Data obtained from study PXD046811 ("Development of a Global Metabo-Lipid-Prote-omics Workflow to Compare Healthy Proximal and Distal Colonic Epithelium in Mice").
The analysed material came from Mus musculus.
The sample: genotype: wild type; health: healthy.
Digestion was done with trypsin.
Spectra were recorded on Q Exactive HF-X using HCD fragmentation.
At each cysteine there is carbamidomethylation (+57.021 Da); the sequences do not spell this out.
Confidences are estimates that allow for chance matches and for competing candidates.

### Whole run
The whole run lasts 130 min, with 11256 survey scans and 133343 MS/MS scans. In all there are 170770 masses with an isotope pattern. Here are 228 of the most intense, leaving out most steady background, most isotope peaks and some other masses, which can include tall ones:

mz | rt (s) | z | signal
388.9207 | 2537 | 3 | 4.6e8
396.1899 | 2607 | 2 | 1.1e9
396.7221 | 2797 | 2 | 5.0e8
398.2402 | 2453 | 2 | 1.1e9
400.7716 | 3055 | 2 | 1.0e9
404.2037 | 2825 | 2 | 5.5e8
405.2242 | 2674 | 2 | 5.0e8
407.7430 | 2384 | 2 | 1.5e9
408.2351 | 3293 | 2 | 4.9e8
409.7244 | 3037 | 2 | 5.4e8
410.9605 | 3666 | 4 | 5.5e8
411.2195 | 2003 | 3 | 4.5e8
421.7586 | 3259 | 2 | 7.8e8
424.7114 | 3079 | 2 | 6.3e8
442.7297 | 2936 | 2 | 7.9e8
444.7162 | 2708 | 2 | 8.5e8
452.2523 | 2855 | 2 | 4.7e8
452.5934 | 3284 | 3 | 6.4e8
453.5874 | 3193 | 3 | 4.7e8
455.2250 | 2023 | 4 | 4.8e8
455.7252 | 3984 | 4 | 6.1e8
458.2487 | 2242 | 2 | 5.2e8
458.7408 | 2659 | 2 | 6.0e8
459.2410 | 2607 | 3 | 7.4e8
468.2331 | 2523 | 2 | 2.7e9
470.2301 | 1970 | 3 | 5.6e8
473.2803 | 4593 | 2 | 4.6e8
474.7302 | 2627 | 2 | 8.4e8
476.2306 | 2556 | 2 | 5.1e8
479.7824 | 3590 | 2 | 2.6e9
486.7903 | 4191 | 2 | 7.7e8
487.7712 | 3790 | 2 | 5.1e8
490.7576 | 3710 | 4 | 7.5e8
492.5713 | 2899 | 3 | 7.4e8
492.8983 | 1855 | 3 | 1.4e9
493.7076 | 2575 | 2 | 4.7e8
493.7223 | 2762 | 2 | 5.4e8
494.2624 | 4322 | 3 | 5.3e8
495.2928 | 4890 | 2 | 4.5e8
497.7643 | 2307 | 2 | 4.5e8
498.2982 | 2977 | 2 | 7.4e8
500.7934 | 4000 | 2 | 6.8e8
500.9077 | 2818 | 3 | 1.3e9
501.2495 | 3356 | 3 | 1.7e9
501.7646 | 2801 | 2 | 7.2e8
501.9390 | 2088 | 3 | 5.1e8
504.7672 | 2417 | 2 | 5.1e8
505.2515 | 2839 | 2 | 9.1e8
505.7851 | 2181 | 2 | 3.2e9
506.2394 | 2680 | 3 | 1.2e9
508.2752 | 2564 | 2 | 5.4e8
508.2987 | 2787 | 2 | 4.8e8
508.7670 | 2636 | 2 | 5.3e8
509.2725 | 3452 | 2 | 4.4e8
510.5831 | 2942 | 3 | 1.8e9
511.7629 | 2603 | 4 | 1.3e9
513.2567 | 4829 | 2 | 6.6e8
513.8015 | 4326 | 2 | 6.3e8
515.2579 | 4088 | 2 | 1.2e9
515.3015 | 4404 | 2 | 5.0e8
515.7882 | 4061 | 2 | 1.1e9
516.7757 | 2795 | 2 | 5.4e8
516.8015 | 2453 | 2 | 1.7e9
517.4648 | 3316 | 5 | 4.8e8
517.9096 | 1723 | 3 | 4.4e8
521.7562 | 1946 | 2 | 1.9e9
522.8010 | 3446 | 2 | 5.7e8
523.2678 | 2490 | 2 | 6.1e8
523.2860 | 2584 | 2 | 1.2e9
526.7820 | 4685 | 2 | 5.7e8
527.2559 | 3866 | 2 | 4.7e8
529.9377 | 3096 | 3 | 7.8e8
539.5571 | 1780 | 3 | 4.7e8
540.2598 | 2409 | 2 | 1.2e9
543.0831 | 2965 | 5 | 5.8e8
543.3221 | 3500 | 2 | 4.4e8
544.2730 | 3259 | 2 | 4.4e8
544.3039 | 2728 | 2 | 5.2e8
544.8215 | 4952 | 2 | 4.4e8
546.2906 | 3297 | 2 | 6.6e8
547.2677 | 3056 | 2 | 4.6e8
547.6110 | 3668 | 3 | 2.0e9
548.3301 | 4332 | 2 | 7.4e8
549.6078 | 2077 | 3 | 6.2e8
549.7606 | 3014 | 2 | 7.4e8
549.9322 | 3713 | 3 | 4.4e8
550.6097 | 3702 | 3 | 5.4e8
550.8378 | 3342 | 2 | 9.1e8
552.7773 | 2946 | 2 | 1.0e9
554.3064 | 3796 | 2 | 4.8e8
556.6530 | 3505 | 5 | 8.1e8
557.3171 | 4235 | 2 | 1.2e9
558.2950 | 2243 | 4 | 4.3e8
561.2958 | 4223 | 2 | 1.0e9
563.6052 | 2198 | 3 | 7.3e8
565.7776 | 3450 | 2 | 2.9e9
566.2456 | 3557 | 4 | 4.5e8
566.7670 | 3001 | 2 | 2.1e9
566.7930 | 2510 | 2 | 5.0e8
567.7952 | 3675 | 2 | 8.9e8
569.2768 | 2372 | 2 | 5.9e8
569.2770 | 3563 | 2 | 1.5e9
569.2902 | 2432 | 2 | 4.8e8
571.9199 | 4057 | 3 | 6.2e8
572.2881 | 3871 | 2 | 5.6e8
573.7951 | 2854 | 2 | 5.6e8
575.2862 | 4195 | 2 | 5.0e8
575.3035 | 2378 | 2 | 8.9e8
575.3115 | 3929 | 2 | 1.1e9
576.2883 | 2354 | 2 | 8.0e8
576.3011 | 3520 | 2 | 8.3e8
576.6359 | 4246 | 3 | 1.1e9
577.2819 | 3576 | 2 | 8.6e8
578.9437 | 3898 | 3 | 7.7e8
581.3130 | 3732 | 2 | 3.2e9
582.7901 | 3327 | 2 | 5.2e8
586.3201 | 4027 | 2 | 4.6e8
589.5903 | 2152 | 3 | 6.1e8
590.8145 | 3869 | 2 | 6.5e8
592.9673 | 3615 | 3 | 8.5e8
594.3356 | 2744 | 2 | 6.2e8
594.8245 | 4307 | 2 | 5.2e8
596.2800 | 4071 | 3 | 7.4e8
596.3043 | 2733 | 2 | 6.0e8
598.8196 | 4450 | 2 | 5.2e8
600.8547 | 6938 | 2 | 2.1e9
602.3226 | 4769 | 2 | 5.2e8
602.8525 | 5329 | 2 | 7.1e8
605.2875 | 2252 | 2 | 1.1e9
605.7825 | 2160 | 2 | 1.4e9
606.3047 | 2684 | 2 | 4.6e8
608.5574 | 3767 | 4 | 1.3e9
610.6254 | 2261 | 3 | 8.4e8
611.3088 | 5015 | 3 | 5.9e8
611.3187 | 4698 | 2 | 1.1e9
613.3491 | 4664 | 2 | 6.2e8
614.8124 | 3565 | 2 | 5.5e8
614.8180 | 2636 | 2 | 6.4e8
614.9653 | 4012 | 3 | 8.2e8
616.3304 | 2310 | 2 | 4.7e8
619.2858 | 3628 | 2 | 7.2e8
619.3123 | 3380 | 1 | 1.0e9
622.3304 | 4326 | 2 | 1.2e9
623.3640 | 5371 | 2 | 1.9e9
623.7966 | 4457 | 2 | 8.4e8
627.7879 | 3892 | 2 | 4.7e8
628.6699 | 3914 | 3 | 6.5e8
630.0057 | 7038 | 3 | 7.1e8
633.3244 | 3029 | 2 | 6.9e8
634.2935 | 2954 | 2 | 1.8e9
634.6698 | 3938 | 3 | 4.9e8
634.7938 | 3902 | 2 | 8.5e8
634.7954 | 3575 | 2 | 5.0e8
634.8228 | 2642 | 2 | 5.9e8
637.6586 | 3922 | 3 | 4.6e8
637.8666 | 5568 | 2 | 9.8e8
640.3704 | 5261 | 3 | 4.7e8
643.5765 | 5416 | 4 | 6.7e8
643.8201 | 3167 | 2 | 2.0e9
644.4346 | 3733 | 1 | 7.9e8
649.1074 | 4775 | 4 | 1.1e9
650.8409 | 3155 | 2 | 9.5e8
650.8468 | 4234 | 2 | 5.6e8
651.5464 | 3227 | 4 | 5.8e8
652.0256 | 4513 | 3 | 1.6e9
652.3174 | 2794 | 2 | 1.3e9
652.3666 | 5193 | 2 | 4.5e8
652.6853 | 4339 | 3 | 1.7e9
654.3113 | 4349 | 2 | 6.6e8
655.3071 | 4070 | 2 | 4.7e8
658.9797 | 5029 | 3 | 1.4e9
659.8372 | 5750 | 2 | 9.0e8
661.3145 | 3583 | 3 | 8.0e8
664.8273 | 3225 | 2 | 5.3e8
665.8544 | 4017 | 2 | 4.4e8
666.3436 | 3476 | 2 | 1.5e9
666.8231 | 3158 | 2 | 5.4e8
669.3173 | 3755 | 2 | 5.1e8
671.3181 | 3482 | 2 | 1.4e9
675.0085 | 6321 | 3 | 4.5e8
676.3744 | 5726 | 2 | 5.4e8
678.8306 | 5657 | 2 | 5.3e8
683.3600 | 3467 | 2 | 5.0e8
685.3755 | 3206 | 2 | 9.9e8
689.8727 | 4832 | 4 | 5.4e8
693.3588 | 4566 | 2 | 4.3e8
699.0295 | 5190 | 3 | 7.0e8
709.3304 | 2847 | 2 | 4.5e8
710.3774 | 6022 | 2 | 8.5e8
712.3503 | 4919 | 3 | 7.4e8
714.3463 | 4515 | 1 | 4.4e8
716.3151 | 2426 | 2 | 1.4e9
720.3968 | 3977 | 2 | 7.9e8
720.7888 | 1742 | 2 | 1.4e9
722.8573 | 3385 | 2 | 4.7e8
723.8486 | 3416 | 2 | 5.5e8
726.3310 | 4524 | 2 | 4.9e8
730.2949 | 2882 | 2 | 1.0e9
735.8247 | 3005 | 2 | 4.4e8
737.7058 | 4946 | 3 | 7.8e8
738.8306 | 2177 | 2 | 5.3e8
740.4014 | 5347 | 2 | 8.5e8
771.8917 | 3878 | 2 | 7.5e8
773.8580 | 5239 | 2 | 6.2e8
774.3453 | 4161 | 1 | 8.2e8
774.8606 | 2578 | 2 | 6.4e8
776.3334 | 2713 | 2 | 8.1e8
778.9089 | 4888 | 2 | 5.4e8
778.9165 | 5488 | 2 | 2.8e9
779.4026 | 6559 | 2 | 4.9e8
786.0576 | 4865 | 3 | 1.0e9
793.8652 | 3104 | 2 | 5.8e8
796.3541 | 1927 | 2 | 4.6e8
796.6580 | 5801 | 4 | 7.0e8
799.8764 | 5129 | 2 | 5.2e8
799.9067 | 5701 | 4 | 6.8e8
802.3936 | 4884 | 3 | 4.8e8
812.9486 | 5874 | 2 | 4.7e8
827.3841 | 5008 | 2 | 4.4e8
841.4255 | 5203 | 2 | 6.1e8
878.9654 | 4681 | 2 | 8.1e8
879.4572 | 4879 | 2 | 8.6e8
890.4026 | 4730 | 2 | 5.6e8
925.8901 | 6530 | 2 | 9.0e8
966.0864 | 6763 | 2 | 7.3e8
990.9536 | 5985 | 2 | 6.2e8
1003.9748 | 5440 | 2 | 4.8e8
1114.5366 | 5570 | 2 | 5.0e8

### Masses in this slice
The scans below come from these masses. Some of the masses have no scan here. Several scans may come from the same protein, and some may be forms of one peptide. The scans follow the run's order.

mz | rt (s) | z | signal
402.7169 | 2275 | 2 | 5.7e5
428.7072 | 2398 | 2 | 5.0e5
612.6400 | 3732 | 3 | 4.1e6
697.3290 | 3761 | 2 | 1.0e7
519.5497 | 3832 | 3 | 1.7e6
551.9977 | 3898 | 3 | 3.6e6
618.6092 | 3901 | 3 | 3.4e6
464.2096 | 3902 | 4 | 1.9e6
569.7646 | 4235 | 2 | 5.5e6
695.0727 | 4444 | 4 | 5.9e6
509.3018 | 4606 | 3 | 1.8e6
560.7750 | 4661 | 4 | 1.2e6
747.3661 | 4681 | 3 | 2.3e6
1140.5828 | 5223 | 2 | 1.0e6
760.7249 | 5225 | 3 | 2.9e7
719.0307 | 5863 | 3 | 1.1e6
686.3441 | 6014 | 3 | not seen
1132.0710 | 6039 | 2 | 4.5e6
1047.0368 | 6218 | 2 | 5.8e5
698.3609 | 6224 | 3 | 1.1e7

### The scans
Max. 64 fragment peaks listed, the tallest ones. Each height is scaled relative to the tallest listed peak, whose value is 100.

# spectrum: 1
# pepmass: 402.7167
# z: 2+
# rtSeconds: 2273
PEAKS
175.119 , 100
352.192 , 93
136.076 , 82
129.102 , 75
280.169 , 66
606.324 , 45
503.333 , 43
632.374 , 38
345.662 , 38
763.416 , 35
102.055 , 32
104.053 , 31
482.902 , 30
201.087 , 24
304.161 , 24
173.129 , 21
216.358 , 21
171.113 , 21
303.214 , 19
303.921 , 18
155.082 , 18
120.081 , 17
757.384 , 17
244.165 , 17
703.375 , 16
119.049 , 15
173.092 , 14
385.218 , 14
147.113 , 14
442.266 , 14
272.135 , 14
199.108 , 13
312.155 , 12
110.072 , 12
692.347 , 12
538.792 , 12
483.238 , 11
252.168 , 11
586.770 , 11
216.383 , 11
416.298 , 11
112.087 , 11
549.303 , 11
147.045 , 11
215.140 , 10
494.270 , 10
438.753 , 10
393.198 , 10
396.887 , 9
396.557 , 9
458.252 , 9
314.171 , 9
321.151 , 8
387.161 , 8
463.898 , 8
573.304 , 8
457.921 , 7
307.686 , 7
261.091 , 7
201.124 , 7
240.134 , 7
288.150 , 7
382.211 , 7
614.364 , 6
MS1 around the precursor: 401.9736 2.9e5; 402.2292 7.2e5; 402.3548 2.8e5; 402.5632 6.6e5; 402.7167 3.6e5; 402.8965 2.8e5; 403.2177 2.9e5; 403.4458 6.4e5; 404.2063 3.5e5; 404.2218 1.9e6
Ion assignments:
352.19 → y7++
129.10 → y1-H2O+
606.32 → y6+
171.11 → a2+
120.08 → imm F
244.17 → y2+
703.38 → y7+
147.11 → y1+
199.11 → b2+
549.30 → y5+
314.17 → y3-NH3+
Best candidate: TPGFASPK - 99%
Source protein: Nuclear pore complex protein Nup153 (Nup153, E9Q3G8)
Probably co-isolated: KAEIMESIKR, charge 3, m/z 402.23; its peaks: y1+ 175.12, y2+ 303.21, y3+ 416.30, b4+ 442.27, y4+ 503.33, b5+ 573.30, y5+ 632.37, y6+ 763.42

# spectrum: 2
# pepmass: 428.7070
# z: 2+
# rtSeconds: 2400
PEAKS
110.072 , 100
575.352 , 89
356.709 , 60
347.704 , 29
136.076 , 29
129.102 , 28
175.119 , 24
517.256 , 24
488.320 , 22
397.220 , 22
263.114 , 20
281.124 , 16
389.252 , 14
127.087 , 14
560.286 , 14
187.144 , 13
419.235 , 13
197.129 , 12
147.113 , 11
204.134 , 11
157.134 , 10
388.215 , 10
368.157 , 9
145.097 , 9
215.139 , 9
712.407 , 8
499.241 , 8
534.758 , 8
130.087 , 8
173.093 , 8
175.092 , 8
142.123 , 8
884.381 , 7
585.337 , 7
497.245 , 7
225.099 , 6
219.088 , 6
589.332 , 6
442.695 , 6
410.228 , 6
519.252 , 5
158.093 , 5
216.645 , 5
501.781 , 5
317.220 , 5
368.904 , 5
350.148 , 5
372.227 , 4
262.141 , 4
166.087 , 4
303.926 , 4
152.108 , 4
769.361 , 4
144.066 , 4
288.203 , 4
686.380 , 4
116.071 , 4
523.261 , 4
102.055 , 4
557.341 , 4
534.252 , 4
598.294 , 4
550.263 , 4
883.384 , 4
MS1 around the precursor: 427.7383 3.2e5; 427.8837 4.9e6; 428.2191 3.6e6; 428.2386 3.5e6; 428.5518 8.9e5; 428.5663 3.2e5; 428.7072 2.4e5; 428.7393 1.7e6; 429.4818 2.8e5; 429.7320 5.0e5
Ion assignments:
129.10 → y1-H2O+
147.11 → y1+
204.13 → y2+
130.09 → y1-NH3+
Best candidate: VMQFM(ox)GK - 60%; or VM(ox)QFMGK - 25%
These differ only in where the modification sits.
Source protein: Sulfotransferase 1C2 (Sult1c2, Q9D939)

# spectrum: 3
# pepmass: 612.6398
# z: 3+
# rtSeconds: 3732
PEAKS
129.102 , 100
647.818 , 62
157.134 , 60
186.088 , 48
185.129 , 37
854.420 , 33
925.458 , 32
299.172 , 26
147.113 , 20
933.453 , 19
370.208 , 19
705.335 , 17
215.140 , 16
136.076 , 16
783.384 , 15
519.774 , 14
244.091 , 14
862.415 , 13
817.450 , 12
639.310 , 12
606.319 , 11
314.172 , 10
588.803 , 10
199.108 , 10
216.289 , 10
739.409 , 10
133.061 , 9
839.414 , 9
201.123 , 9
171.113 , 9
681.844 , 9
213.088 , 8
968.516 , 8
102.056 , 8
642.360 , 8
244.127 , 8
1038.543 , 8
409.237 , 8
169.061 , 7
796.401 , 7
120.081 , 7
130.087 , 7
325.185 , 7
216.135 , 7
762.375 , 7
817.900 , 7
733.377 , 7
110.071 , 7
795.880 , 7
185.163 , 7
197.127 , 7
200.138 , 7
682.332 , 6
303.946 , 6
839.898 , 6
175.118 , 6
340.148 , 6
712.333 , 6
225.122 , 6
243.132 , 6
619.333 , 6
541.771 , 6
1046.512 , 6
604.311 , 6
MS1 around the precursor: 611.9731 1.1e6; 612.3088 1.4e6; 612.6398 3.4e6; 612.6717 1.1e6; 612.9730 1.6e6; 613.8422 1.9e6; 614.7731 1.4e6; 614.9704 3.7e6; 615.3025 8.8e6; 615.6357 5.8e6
Ion assignments:
129.10 → y1-H2O+
647.82 → y11++
157.13 → a2+
185.13 → b2+
147.11 → y1+
705.34 → y12++
136.08 → imm Y
639.31 → y11-NH3++
314.17 → b3+
968.52 → y8+
102.06 → imm E
130.09 → y1-NH3+
Best candidate: ALELDPDNDTYKSNLK - 90%
Source protein: Small glutamine-rich tetratricopeptide repeat-containing protein alpha (Sgta, Q8BJU0)

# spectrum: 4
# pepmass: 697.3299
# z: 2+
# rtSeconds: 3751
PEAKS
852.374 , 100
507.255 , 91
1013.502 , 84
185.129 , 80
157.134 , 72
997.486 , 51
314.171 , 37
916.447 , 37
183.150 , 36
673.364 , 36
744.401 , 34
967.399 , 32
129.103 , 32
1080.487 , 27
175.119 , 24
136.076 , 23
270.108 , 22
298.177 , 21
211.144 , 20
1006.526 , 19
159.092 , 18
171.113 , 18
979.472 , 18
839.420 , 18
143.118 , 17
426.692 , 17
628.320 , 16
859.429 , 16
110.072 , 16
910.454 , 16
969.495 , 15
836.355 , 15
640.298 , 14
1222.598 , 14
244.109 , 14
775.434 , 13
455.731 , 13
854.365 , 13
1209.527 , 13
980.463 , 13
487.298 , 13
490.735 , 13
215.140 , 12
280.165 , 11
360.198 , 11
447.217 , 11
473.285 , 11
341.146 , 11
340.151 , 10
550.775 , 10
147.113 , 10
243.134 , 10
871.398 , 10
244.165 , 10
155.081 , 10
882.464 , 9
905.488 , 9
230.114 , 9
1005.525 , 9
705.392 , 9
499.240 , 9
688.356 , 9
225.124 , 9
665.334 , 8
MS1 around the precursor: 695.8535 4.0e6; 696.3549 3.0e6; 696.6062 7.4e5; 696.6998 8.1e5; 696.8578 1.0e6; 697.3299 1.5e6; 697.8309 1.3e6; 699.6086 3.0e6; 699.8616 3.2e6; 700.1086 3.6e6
Compared with scan 3, this peptide measures about 442.25 Da lighter. Recurring here: that scan's b2+, b3+ and y1+. Moved by the same mass, divided by the ion's charge: that scan's y11++ to 426.69 (y7++ here).
Ion assignments:
852.37 → y7+
185.13 → b2+
157.13 → a2+
314.17 → b3+
967.40 → y8+
129.10 → y1-H2O+
1080.49 → y9+
136.08 → imm Y
426.69 → y7++
640.30 → y5+
1209.53 → y10+
147.11 → y1+
Best candidate: ALELDPDNDTYK - 99%
Source protein: Small glutamine-rich tetratricopeptide repeat-containing protein alpha (Sgta, Q8BJU0)

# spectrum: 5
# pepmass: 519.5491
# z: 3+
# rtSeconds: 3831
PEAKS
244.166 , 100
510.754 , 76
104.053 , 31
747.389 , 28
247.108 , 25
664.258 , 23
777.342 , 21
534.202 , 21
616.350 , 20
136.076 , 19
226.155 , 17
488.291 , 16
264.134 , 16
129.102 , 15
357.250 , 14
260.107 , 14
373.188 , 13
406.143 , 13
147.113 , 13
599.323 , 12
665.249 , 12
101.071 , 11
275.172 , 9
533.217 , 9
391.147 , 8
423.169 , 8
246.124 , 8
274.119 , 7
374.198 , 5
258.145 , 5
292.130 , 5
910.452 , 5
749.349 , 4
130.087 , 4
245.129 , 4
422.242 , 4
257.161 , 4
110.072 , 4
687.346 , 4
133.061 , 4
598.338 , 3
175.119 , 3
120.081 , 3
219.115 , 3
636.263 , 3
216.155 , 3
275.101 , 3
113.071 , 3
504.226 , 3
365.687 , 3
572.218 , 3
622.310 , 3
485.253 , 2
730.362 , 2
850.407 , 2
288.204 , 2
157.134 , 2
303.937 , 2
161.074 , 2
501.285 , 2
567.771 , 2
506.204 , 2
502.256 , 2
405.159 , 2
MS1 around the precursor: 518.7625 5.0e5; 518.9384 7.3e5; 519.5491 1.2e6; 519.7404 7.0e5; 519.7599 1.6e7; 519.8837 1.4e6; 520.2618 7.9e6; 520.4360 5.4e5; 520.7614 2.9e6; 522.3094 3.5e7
Ion assignments:
104.05 → imm M
136.08 → imm Y
110.07 → imm H
175.12 → y1+
120.08 → imm F
622.31 → y4+
485.25 → y3+
567.77 → y8++
Best candidate: DCM(ox)VSYYHFYR - 90%
Source protein: Sulfotransferase 1C2 (Sult1c2, Q9D939)

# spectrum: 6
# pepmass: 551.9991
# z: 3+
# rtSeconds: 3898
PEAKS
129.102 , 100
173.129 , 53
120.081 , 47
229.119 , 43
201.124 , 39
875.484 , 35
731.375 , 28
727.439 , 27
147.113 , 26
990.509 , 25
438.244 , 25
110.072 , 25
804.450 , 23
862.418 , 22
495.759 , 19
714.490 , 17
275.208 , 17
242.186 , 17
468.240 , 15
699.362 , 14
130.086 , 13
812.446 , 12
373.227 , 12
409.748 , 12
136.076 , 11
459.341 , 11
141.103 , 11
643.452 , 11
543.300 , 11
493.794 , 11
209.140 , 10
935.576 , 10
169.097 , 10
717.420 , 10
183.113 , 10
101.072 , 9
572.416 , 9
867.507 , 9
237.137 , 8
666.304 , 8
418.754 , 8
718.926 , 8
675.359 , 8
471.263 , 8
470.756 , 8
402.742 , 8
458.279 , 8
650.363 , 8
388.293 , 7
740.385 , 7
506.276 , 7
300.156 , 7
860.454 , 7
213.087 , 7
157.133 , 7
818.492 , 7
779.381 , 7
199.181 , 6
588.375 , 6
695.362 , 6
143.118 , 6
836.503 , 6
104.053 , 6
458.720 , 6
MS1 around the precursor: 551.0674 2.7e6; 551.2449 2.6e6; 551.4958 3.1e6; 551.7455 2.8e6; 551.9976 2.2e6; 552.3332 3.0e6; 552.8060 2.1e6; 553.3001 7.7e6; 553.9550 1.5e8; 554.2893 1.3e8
Ion assignments:
129.10 → y1-H2O+
173.13 → a2+
201.12 → b2+
727.44 → y13++
147.11 → y1+
714.49 → y7+
275.21 → y2+
699.36 → b6+
130.09 → y1-NH3+
812.45 → b7+
643.45 → y6+
183.11 → b2-H2O+
101.07 → imm Q
572.42 → y5+
718.93 → y13-NH3++
471.26 → b4+
470.76 → b8++
388.29 → y3+
506.28 → b9++
104.05 → imm M
Best candidate: SINRPMLQAAIALKK - 99%
Source protein: Bifunctional epoxide hydrolase 2 (Ephx2, P34914)
Probably co-isolated: LKMPEMNIK, charge 2, m/z 552.30; its peaks: b2+ 242.19, b3+ 373.23, y6+ 731.38, y7+ 862.42, y8+ 990.51

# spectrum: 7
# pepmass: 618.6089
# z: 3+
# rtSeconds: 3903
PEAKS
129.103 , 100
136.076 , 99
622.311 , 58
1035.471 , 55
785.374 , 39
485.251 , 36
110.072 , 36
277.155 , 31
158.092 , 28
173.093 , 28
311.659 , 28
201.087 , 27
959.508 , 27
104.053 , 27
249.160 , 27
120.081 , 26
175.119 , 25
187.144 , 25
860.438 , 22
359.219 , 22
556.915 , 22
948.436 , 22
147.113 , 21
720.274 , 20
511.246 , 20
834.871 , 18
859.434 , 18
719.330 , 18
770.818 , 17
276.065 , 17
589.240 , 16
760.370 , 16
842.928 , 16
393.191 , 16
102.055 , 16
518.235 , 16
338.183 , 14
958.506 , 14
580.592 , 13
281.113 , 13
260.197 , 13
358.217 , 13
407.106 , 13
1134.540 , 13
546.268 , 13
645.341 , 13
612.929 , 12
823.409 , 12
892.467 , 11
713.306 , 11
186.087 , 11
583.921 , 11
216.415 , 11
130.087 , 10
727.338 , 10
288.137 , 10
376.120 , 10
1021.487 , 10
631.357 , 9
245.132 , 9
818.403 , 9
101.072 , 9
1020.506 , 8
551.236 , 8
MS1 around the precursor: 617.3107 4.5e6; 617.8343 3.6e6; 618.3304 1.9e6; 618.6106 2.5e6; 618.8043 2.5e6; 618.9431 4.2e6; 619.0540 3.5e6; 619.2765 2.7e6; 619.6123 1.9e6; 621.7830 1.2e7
Relative to scan 5, this peptide measures about 297.18 Da heavier. The peaks in common include that scan's y1+, y3+ and y4+.
Ion assignments:
136.08 → imm Y
622.31 → y4+
1035.47 → y7+
785.37 → y5+
485.25 → y3+
110.07 → imm H
158.09 → a2+
311.66 → y4++
104.05 → imm M
120.08 → imm F
175.12 → y1+
556.92 → y12+++
948.44 → y6+
720.27 → b6+
834.87 → y12++
770.82 → y11++
276.07 → int DC
589.24 → b5+
393.19 → y5++
518.24 → y7++
338.18 → y2+
580.59 → y13+++
407.11 → int DCM
1134.54 → y8+
612.93 → precursor-NH3+++
713.31 → y10++
186.09 → b2+
Best candidate: NAKDCMVSYYHFYR - 99%
Source protein: Sulfotransferase 1C2 (Sult1c2, Q9D939)

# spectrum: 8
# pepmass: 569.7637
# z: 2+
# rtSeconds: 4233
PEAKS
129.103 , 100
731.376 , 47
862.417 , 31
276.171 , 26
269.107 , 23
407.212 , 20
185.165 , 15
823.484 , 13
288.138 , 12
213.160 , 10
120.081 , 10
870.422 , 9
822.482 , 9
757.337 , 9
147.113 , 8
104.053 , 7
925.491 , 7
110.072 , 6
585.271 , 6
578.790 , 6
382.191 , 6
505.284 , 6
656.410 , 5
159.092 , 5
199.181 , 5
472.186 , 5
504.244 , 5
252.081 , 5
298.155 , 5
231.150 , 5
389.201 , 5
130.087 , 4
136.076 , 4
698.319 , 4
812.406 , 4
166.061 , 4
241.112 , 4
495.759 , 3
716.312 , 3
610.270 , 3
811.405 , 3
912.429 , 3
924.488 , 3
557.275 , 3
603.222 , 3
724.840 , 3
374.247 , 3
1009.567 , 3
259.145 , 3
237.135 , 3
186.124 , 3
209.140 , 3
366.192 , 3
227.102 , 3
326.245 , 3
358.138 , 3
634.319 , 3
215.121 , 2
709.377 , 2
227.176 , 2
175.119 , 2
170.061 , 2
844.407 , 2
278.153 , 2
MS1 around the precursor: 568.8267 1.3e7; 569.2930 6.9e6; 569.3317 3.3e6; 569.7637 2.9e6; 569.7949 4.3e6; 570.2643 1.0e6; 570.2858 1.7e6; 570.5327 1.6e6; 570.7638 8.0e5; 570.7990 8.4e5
Ion assignments:
129.10 → y1-H2O+
269.11 → b2+
120.08 → imm F
870.42 → y7+
757.34 → y6+
147.11 → y1+
104.05 → imm M
110.07 → imm H
382.19 → b3+
504.24 → y8++
130.09 → y1-NH3+
241.11 → a2+
610.27 → y5+
278.15 → y2+
Best candidate: MHIFSMNMK - 99%
Source protein: SUMO-activating enzyme subunit 2 (Uba2, Q9Z1F9)
Probably co-isolated: FKMPEMNIK, charge 2, m/z 569.29; its peaks: b2+ 276.17, b3+ 407.21, y4+ 505.28, y5+ 634.32, y6+ 731.38, y7+ 862.42

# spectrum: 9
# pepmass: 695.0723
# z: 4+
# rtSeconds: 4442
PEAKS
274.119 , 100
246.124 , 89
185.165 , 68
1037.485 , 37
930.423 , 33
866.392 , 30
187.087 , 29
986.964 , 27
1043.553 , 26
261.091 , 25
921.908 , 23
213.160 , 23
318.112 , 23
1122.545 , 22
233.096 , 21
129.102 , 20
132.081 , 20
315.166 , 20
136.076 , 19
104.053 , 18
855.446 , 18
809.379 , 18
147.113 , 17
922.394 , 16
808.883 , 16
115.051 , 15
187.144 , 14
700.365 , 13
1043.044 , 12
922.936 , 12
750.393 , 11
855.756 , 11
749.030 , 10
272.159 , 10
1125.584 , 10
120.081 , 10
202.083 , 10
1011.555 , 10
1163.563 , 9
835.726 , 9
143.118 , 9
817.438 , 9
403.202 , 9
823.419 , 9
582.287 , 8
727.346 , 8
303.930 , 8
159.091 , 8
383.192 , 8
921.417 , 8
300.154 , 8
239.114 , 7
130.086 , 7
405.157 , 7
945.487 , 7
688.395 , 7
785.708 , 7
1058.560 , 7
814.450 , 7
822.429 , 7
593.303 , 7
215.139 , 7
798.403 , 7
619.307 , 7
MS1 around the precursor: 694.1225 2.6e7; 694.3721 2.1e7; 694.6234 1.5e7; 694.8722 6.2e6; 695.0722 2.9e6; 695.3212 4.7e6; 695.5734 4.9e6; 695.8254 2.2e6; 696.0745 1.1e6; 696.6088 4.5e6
Ion assignments:
274.12 → b2+
246.12 → a2+
1037.49 → y17++
930.42 → y15++
866.39 → y14++
986.96 → y16++
261.09 → int ME
921.91 → y15-NH3++
318.11 → int MEG
1122.55 → y19++
233.10 → int ME-CO
129.10 → y1-H2O+
136.08 → imm Y
104.05 → imm M
809.38 → y13++ 13C
147.11 → y1+
808.88 → y13++
187.14 → int LT-CO
272.16 → y5-H2O++
727.35 → y12++
159.09 → imm W
921.42 → y15-H2O++
300.15 → int EGL
130.09 → y1-NH3+
405.16 → b3+
215.14 → int LT
619.31 → y10++
Best candidate: SWMEGLTLQDYSEHCKHNESVVK - 99%
Source protein: 26S proteasome non-ATPase regulatory subunit 14 (Psmd14, O35593)

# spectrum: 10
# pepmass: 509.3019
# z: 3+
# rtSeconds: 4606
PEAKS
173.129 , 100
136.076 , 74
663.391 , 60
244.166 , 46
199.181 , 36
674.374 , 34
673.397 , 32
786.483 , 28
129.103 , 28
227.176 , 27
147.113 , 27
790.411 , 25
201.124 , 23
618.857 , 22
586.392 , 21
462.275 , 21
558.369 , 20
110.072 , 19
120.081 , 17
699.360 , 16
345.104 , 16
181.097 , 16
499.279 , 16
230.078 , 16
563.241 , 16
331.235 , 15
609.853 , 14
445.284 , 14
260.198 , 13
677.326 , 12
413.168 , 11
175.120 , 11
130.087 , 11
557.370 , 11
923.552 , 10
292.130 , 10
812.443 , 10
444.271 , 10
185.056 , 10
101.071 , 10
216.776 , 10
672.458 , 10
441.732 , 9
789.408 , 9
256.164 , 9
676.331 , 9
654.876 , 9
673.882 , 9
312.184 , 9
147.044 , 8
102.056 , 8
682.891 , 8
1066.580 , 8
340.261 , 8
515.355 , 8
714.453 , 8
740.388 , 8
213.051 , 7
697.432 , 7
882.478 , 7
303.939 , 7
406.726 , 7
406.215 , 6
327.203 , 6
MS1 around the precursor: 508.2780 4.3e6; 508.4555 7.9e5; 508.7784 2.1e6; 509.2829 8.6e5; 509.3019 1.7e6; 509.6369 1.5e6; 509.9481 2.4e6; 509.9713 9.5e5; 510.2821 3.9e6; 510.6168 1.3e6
Compared with scan 6, this peptide measures about 128.09 Da lighter. Recurring here: scan 6's b2+, b6+, b7+ and y1+. Shifted by that mass, divided by the ion's charge: that scan's y3+ to 260.20 (y2+ here), y6+ to 515.36 (y5+ here), y7+ to 586.39 (y6+ here), y13++ to 663.39 (y12++ here).
Ion assignments:
173.13 → a2+
663.39 → y12++
129.10 → y1-H2O+
147.11 → y1+
201.12 → b2+
586.39 → y6+
699.36 → b6+
331.24 → y3+
260.20 → y2+
130.09 → y1-NH3+
812.44 → b7+
101.07 → imm Q
256.16 → int AAI
654.88 → y12-NH3++
515.36 → y5+
714.45 → y7+
406.73 → b7++
327.20 → int AAIA
Best candidate: SINRPMLQAAIALK - 99%
Source protein: Bifunctional epoxide hydrolase 2 (Ephx2, P34914)

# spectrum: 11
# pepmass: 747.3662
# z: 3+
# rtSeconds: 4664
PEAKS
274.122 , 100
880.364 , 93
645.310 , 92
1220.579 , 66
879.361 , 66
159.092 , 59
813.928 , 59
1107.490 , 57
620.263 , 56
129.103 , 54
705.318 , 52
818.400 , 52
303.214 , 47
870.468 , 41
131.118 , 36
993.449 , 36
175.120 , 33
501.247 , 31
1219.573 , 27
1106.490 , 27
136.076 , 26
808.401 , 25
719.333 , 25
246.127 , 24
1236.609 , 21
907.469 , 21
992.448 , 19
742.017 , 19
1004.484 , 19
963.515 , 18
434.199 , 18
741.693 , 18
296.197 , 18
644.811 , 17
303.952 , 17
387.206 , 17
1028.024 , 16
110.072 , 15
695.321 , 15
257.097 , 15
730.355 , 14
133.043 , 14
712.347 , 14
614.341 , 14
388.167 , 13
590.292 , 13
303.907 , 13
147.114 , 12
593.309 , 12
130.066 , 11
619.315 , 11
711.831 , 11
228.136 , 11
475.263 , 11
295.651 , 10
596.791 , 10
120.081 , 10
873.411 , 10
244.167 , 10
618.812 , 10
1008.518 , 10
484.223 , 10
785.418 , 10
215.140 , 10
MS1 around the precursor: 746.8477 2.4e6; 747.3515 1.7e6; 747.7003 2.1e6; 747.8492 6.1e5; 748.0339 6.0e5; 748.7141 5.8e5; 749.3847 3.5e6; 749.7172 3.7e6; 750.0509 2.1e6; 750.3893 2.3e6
Ion assignments:
159.09 → imm W
705.32 → y6+
818.40 → y7+
303.21 → y2+
175.12 → y1+
1219.57 → b11-NH3+
808.40 → b7+
1236.61 → b11+
907.47 → b8+
1004.48 → y8+
741.69 → precursor-NH3+++
695.32 → b6+
133.04 → imm C(cam)
590.29 → y5+
619.32 → b11++ 13C
475.26 → y4+
295.65 → y5++
120.08 → imm F
618.81 → b11++
1008.52 → b9+
Best candidate: KGFTTCIVTNNWLDDGDKR - 99%
Source protein: Bifunctional epoxide hydrolase 2 (Ephx2, P34914)
Probably co-isolated: LCLNICVGESGDR, charge 2, m/z 746.85; its peaks: b2+ 274.12, b3+ 387.21, y4+ 434.20, b4+ 501.25, y6+ 620.26, y7+ 719.33, y8+ 879.36, y9+ 992.45, y10+ 1106.49

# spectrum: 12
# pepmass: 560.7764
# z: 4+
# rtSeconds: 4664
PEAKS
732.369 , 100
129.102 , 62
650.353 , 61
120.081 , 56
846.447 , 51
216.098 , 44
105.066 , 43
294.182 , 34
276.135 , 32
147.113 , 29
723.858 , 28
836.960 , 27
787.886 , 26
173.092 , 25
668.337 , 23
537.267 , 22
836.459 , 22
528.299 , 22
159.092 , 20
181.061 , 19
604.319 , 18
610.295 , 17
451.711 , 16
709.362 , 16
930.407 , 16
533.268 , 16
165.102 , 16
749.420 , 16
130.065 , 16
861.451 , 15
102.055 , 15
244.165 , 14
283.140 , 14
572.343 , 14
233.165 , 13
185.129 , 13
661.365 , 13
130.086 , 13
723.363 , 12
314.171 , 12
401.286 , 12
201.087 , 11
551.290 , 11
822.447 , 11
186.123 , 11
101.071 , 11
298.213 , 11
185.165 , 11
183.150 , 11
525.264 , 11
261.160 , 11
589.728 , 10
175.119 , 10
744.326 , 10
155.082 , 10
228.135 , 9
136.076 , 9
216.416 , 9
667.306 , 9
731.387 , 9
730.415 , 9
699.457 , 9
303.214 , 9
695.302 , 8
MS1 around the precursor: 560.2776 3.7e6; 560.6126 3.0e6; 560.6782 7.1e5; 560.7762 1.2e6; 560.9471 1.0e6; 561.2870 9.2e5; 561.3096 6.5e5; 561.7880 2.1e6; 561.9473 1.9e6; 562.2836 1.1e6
Ion assignments:
120.08 → imm F
159.09 → y4+++
610.30 → b11-NH3++
186.12 → b2+
175.12 → y1+
667.31 → y11++
303.21 → y2+
Best candidate: KGFTTCIVTNNWLDDGDKR - 90%
Source protein: Bifunctional epoxide hydrolase 2 (Ephx2, P34914)
Probably co-isolated: SQQERDWVLNEFK, charge 3, m/z 560.28; its peaks: y1+ 147.11, b2+ 216.10, y2+ 294.18, y4+ 537.27, y5+ 650.35, b6+ 744.33, y6+ 749.42, b7+ 930.41

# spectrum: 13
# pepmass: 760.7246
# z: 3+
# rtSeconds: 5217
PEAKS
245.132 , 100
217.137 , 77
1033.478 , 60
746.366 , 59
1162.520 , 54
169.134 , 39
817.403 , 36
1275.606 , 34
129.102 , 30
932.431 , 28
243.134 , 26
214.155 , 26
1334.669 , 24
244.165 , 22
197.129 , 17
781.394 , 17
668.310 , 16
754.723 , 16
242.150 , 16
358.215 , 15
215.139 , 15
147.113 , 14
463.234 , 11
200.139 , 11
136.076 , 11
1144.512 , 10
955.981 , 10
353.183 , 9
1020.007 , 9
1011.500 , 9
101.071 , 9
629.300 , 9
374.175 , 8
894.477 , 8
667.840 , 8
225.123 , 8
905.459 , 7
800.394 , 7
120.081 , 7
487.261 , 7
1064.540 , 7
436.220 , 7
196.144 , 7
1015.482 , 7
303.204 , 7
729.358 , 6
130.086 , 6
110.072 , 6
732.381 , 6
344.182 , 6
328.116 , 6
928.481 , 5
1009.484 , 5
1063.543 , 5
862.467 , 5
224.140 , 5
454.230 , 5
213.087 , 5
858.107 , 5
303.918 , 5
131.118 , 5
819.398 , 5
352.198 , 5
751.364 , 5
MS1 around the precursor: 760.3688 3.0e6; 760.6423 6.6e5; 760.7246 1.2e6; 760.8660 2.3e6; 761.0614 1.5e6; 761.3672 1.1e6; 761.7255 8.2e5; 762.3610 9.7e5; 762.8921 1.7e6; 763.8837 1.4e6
Ion assignments:
129.10 → y1-H2O+
214.16 → a2+
1334.67 → y11+
244.17 → y2+
781.39 → y6+
668.31 → y5+
754.72 → precursor-H2O+++
242.15 → b2+
147.11 → y1+
136.08 → imm Y
955.98 → y16++
353.18 → b3-NH3+
1020.01 → y17++
1011.50 → y17-NH3++
101.07 → a1+
894.48 → y7+
667.84 → y11++
225.12 → b2-NH3+
905.46 → y15++
800.39 → b7-H2O+
120.08 → imm F
729.36 → b6-H2O+
130.09 → y1-NH3+
328.12 → int PDD
928.48 → b8-H2O+
224.14 → b2-H2O+
454.23 → b4-NH3+
352.20 → b3-H2O+
Best candidate: QIQTFEAKPDDLLICTYPK - 99%
Source protein: Sulfotransferase 1C2 (Sult1c2, Q9D939)

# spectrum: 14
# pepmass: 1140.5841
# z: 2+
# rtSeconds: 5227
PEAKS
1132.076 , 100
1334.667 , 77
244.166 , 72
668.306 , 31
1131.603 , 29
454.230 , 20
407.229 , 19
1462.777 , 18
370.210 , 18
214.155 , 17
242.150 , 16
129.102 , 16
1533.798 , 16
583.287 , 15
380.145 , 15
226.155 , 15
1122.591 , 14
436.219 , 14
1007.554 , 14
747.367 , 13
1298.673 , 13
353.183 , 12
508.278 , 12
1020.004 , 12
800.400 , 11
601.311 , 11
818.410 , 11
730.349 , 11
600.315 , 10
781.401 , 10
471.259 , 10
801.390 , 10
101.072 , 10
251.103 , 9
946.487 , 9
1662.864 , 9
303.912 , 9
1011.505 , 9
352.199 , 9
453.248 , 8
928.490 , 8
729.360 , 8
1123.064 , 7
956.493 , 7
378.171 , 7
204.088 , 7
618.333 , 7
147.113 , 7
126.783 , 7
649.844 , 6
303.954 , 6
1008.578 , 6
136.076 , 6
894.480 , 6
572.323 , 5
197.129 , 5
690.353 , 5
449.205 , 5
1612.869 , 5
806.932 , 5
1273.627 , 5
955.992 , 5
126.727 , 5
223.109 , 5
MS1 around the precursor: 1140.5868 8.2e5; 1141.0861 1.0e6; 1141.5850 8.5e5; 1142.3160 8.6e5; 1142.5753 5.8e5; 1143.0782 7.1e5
The same neutral mass as scan 13, in a different charge state and at about the same time. Shared peaks include scan 13's y1+, y2+, y5+, y6+, y7+, y11+, y16++ and y17++.
Ion assignments:
1132.08 → precursor-NH3++
1334.67 → y11+
244.17 → y2+
668.31 → y5+
454.23 → b4-NH3+
407.23 → y3+
1462.78 → y12+
370.21 → b3+
214.16 → a2+
242.15 → b2+
129.10 → y1-H2O+
1533.80 → y13+
226.16 → y2-H2O+
1122.59 → y9+
1007.55 → y8+
747.37 → b6+
353.18 → b3-NH3+
508.28 → y4+
1020.00 → y17++
800.40 → b7-H2O+
818.41 → b7+
730.35 → b6-NH3+
600.32 → b5-H2O+
781.40 → y6+
471.26 → b4+
801.39 → b7-NH3+
101.07 → a1+
946.49 → b8+
1662.86 → y14+
1011.51 → y17-NH3++
352.20 → b3-H2O+
453.25 → b4-H2O+
928.49 → b8-H2O+
729.36 → b6-H2O+
956.49 → y16++ 13C
378.17 → int TFE
618.33 → b5+
147.11 → y1+
136.08 → imm Y
894.48 → y7+
449.21 → int TFEA
1612.87 → b14+
806.93 → b14++
1273.63 → b11+
955.99 → y16++
Best candidate: QIQTFEAKPDDLLICTYPK - 99%
Source protein: Sulfotransferase 1C2 (Sult1c2, Q9D939)

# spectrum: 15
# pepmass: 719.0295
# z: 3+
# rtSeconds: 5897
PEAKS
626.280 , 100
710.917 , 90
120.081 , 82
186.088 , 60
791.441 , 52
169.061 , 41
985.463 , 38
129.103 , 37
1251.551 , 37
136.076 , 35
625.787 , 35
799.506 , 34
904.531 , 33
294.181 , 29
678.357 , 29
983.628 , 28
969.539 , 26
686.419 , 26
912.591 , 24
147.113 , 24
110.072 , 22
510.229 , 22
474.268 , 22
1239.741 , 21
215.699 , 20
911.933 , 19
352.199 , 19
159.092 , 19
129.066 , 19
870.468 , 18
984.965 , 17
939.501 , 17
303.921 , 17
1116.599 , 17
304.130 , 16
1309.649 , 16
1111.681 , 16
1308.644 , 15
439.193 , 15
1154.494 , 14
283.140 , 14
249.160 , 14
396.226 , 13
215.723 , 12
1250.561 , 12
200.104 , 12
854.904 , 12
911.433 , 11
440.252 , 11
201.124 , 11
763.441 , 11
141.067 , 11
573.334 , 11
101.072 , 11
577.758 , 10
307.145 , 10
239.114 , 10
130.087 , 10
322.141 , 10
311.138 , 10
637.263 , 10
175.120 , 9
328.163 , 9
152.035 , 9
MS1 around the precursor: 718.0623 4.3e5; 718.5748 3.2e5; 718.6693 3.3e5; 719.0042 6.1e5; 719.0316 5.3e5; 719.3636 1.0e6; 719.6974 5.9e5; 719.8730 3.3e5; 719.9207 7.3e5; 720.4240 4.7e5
Ion assignments:
626.28 → y10++
120.08 → imm F
791.44 → b7+
129.10 → y1-H2O+
1251.55 → y10+
904.53 → b8+
678.36 → b6+
147.11 → y1+
110.07 → imm H
352.20 → b3+
159.09 → imm W
1154.49 → y9+
396.23 → b7++
440.25 → int LPTQ
101.07 → imm Q
577.76 → y9++
307.15 → y2+
239.11 → b2+
130.09 → y1-NH3+
637.26 → y5+
Best candidate: THLPTQLLPPSFWTN(deam)NCK - 55%; or THLPTQLLPPSFWTNN(deam)CK - 45%
These differ only in where the modification sits.
Source protein: Sulfotransferase 1C2 (Sult1c2, Q9D939)

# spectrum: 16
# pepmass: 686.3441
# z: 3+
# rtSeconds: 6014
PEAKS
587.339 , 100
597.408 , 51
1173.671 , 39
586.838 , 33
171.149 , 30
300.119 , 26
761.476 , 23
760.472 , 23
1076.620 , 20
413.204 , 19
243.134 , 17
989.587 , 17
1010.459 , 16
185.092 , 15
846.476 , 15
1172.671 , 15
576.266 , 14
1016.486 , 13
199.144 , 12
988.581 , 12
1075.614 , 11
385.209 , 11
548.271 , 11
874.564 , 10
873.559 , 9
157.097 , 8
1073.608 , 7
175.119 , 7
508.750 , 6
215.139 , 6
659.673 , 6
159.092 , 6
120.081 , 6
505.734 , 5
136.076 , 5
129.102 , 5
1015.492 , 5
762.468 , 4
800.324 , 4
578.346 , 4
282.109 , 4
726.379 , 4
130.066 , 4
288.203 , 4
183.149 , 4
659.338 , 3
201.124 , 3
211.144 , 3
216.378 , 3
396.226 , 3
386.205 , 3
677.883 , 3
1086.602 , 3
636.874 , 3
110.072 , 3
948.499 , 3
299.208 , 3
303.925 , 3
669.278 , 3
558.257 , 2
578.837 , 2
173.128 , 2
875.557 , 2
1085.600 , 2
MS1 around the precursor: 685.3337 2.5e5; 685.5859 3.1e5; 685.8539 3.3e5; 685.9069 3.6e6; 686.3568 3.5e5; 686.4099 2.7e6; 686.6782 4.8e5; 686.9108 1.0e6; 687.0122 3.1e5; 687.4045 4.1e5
Ion assignments:
1010.46 → y8+
175.12 → y1+
159.09 → imm W
120.08 → imm F
505.73 → y8++
136.08 → imm Y
800.32 → y6+
948.50 → b8+
299.21 → b3+
669.28 → y5+
Best candidate: GKITFSQWVPLMDESYR - 90%
Source protein: Bifunctional epoxide hydrolase 2 (Ephx2, P34914)
Probably co-isolated: VVPSDLYPLVLR, charge 2, m/z 685.91; its peaks: b2+ 199.14, y2+ 288.20, y5+ 597.41, y6+ 760.47, y7+ 873.56, y8+ 988.58, y9+ 1075.61, y10+ 1172.67

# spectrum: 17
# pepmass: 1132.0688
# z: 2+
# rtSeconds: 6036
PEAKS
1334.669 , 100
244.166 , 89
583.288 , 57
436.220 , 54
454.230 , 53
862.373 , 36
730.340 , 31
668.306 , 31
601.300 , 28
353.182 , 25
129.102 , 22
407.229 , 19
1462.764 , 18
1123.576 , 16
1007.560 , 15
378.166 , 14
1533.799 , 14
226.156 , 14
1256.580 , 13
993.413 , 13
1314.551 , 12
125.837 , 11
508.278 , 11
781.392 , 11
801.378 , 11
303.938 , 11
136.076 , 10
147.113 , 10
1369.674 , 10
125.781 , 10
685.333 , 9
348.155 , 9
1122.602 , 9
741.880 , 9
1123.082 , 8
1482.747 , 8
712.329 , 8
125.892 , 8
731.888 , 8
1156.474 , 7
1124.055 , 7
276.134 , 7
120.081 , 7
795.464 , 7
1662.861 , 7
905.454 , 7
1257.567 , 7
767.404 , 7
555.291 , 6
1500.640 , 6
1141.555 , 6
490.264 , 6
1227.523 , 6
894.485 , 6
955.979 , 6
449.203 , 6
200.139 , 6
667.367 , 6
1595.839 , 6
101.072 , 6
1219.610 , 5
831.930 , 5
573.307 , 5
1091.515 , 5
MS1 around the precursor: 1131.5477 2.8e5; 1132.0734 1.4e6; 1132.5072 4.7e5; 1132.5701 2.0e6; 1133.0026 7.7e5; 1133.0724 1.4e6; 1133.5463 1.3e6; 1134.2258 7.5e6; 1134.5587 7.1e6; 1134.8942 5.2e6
Relative to scan 13, the neutral mass is about 17.03 Da lighter. Recurring here: that scan's y1+, y2+, y5+, y6+, y7+, y11+, y15++ and y16++.
Ion assignments:
1334.67 → y11+
244.17 → y2+
583.29 → b5-H2O+
436.22 → b4-H2O+
454.23 → b4+
730.34 → b6+
668.31 → y5+
601.30 → b5+
353.18 → b3+
129.10 → y1-H2O+
407.23 → y3+
1462.76 → y12+
1007.56 → y8+
378.17 → int TFE
1533.80 → y13+
226.16 → y2-H2O+
1256.58 → b11+
508.28 → y4+
781.39 → y6+
801.38 → b7+
136.08 → imm Y
147.11 → y1+
1369.67 → b12+
685.33 → b12++
348.16 → int FEA
741.88 → b13++
1482.75 → b13+
712.33 → b6-H2O+
731.89 → y12++
120.08 → imm F
1662.86 → y14+
905.45 → y15++
767.40 → y13++
1141.56 → b10+
490.26 → y4-H2O+
894.49 → y7+
955.98 → y16++
449.20 → int TFEA
200.14 → int AK
667.37 → int PDDLLI
1595.84 → b14+
101.07 → imm Q
1219.61 → y10-H2O+
831.93 → y14++
573.31 → a5+
Best candidate: (pyro)-QIQTFEAKPDDLLICTYPK - 99%
Source protein: Sulfotransferase 1C2 (Sult1c2, Q9D939)

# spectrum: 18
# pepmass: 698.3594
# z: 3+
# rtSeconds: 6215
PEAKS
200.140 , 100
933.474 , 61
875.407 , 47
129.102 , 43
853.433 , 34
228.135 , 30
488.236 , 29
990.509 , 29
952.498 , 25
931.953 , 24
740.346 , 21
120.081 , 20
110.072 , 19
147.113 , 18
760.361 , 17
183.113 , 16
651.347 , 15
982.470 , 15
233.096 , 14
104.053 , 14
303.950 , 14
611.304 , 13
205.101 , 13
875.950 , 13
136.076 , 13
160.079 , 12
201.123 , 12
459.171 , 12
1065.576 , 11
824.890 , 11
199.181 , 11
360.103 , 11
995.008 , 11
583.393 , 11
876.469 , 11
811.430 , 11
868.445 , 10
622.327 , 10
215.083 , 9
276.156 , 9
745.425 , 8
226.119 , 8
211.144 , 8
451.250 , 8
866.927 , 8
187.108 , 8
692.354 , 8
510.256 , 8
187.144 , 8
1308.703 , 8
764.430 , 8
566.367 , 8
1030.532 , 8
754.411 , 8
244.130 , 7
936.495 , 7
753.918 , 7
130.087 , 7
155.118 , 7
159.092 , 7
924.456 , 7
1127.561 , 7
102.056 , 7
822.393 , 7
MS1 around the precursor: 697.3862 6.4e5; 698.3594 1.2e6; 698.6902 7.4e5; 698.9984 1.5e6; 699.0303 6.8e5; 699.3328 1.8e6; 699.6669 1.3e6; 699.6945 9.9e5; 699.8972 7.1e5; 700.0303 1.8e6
Ion assignments:
200.14 → a2+
933.47 → y16++
129.10 → y1-H2O+
853.43 → y7+
228.14 → b2+
952.50 → y8+
740.35 → y6+
120.08 → imm F
147.11 → y1+
611.30 → y5+
459.17 → int DEDV
1065.58 → y9+
360.10 → int DED
811.43 → y14++
276.16 → y2+
692.35 → precursor-H2O+++
510.26 → y4+
1308.70 → y11+
244.13 → int DK
753.92 → y13++
130.09 → y1-NH3+
102.06 → imm E
Best candidate: NLDEDVVDKIVLETSFEK - 99%
Source protein: Sulfotransferase 1C2 (Sult1c2, Q9D939)

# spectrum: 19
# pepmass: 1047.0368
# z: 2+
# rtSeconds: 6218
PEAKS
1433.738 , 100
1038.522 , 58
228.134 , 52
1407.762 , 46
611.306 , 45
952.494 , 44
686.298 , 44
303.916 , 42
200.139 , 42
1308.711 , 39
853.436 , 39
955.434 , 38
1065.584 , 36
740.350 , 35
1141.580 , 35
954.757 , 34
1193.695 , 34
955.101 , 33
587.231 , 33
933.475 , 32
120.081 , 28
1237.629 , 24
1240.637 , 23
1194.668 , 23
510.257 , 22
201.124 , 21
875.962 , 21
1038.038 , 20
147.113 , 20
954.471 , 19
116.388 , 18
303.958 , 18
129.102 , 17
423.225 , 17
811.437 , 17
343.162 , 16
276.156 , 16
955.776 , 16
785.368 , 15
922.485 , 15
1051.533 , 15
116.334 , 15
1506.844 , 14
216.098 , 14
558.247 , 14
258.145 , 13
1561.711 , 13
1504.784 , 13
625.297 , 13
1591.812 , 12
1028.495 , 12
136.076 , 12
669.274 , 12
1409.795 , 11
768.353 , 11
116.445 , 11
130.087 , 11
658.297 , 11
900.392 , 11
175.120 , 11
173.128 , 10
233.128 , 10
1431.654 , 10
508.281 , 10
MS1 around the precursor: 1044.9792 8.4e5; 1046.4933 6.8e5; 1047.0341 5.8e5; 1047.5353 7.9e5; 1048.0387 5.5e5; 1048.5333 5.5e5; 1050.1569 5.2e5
The same neutral mass as scan 18, at another charge and at about the same time. Shared peaks include scan 18's y5+, y6+, y7+, y8+, y9+, y11+, y14++ and y16++.
Ion assignments:
1038.52 → precursor-NH3++
228.13 → b2+
1407.76 → y12+
611.31 → y5+
952.49 → y8+
686.30 → b6+
200.14 → a2+
1308.71 → y11+
853.44 → y7+
1065.58 → y9+
740.35 → y6+
1141.58 → b10+
587.23 → b5+
933.48 → y16++
120.08 → imm F
1240.64 → b11+
510.26 → y4+
875.96 → y15++
1038.04 → precursor-H2O++
147.11 → y1+
129.10 → y1-H2O+
423.23 → y3+
811.44 → y14++
343.16 → b3+
276.16 → y2+
785.37 → b7+
1506.84 → y13+
258.15 → y2-H2O+
1028.50 → b9+
669.27 → b6-NH3+
130.09 → y1-NH3+
900.39 → b8+
Best candidate: NLDEDVVDKIVLETSFEK - 99%
Source protein: Sulfotransferase 1C2 (Sult1c2, Q9D939)

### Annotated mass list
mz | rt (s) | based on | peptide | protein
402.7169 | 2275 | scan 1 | TPGFASPK | Nup153
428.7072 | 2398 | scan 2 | VMQFM(ox)GK (site uncertain) | Sult1c2
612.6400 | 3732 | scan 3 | ALELDPDNDTYKSNLK | Sgta
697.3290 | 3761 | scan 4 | ALELDPDNDTYK | Sgta
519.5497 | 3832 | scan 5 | DCM(ox)VSYYHFYR | Sult1c2
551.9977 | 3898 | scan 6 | SINRPMLQAAIALKK | Ephx2
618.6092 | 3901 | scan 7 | NAKDCMVSYYHFYR | Sult1c2
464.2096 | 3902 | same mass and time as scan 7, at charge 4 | NAKDCMVSYYHFYR | Sult1c2
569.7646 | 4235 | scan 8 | MHIFSMNMK | Uba2
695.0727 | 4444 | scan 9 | SWMEGLTLQDYSEHCKHNESVVK | Psmd14
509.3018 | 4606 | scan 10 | SINRPMLQAAIALK | Ephx2
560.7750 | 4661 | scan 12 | KGFTTCIVTNNWLDDGDKR | Ephx2
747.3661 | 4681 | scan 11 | KGFTTCIVTNNWLDDGDKR | Ephx2
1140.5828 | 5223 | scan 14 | QIQTFEAKPDDLLICTYPK | Sult1c2
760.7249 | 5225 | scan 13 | QIQTFEAKPDDLLICTYPK | Sult1c2
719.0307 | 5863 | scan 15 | THLPTQLLPPSFWTN(deam)NCK (site uncertain) | Sult1c2
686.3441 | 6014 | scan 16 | GKITFSQWVPLMDESYR | Ephx2
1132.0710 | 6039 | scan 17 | (pyro)-QIQTFEAKPDDLLICTYPK | Sult1c2
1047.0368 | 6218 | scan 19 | NLDEDVVDKIVLETSFEK | Sult1c2
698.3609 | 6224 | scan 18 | NLDEDVVDKIVLETSFEK | Sult1c2

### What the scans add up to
- Scans 2, 5, 7, 13, 14, 15, 17, 18 and 19: 6 peptides of Sulfotransferase 1C2 (Sult1c2, Q9D939). These scans cover residues 31-49, 108-125, 132-145 and 208-232 of its 296 residues.
- Scans 3 and 4: 2 peptides of Small glutamine-rich tetratricopeptide repeat-containing protein alpha (Sgta, Q8BJU0). These scans cover residues 186-201 of its 315 residues.
- Scans 6, 10, 11, 12 and 16: 4 peptides of Bifunctional epoxide hydrolase 2 (Ephx2, P34914). These scans cover residues 56-72 and 100-133 of its 554 residues.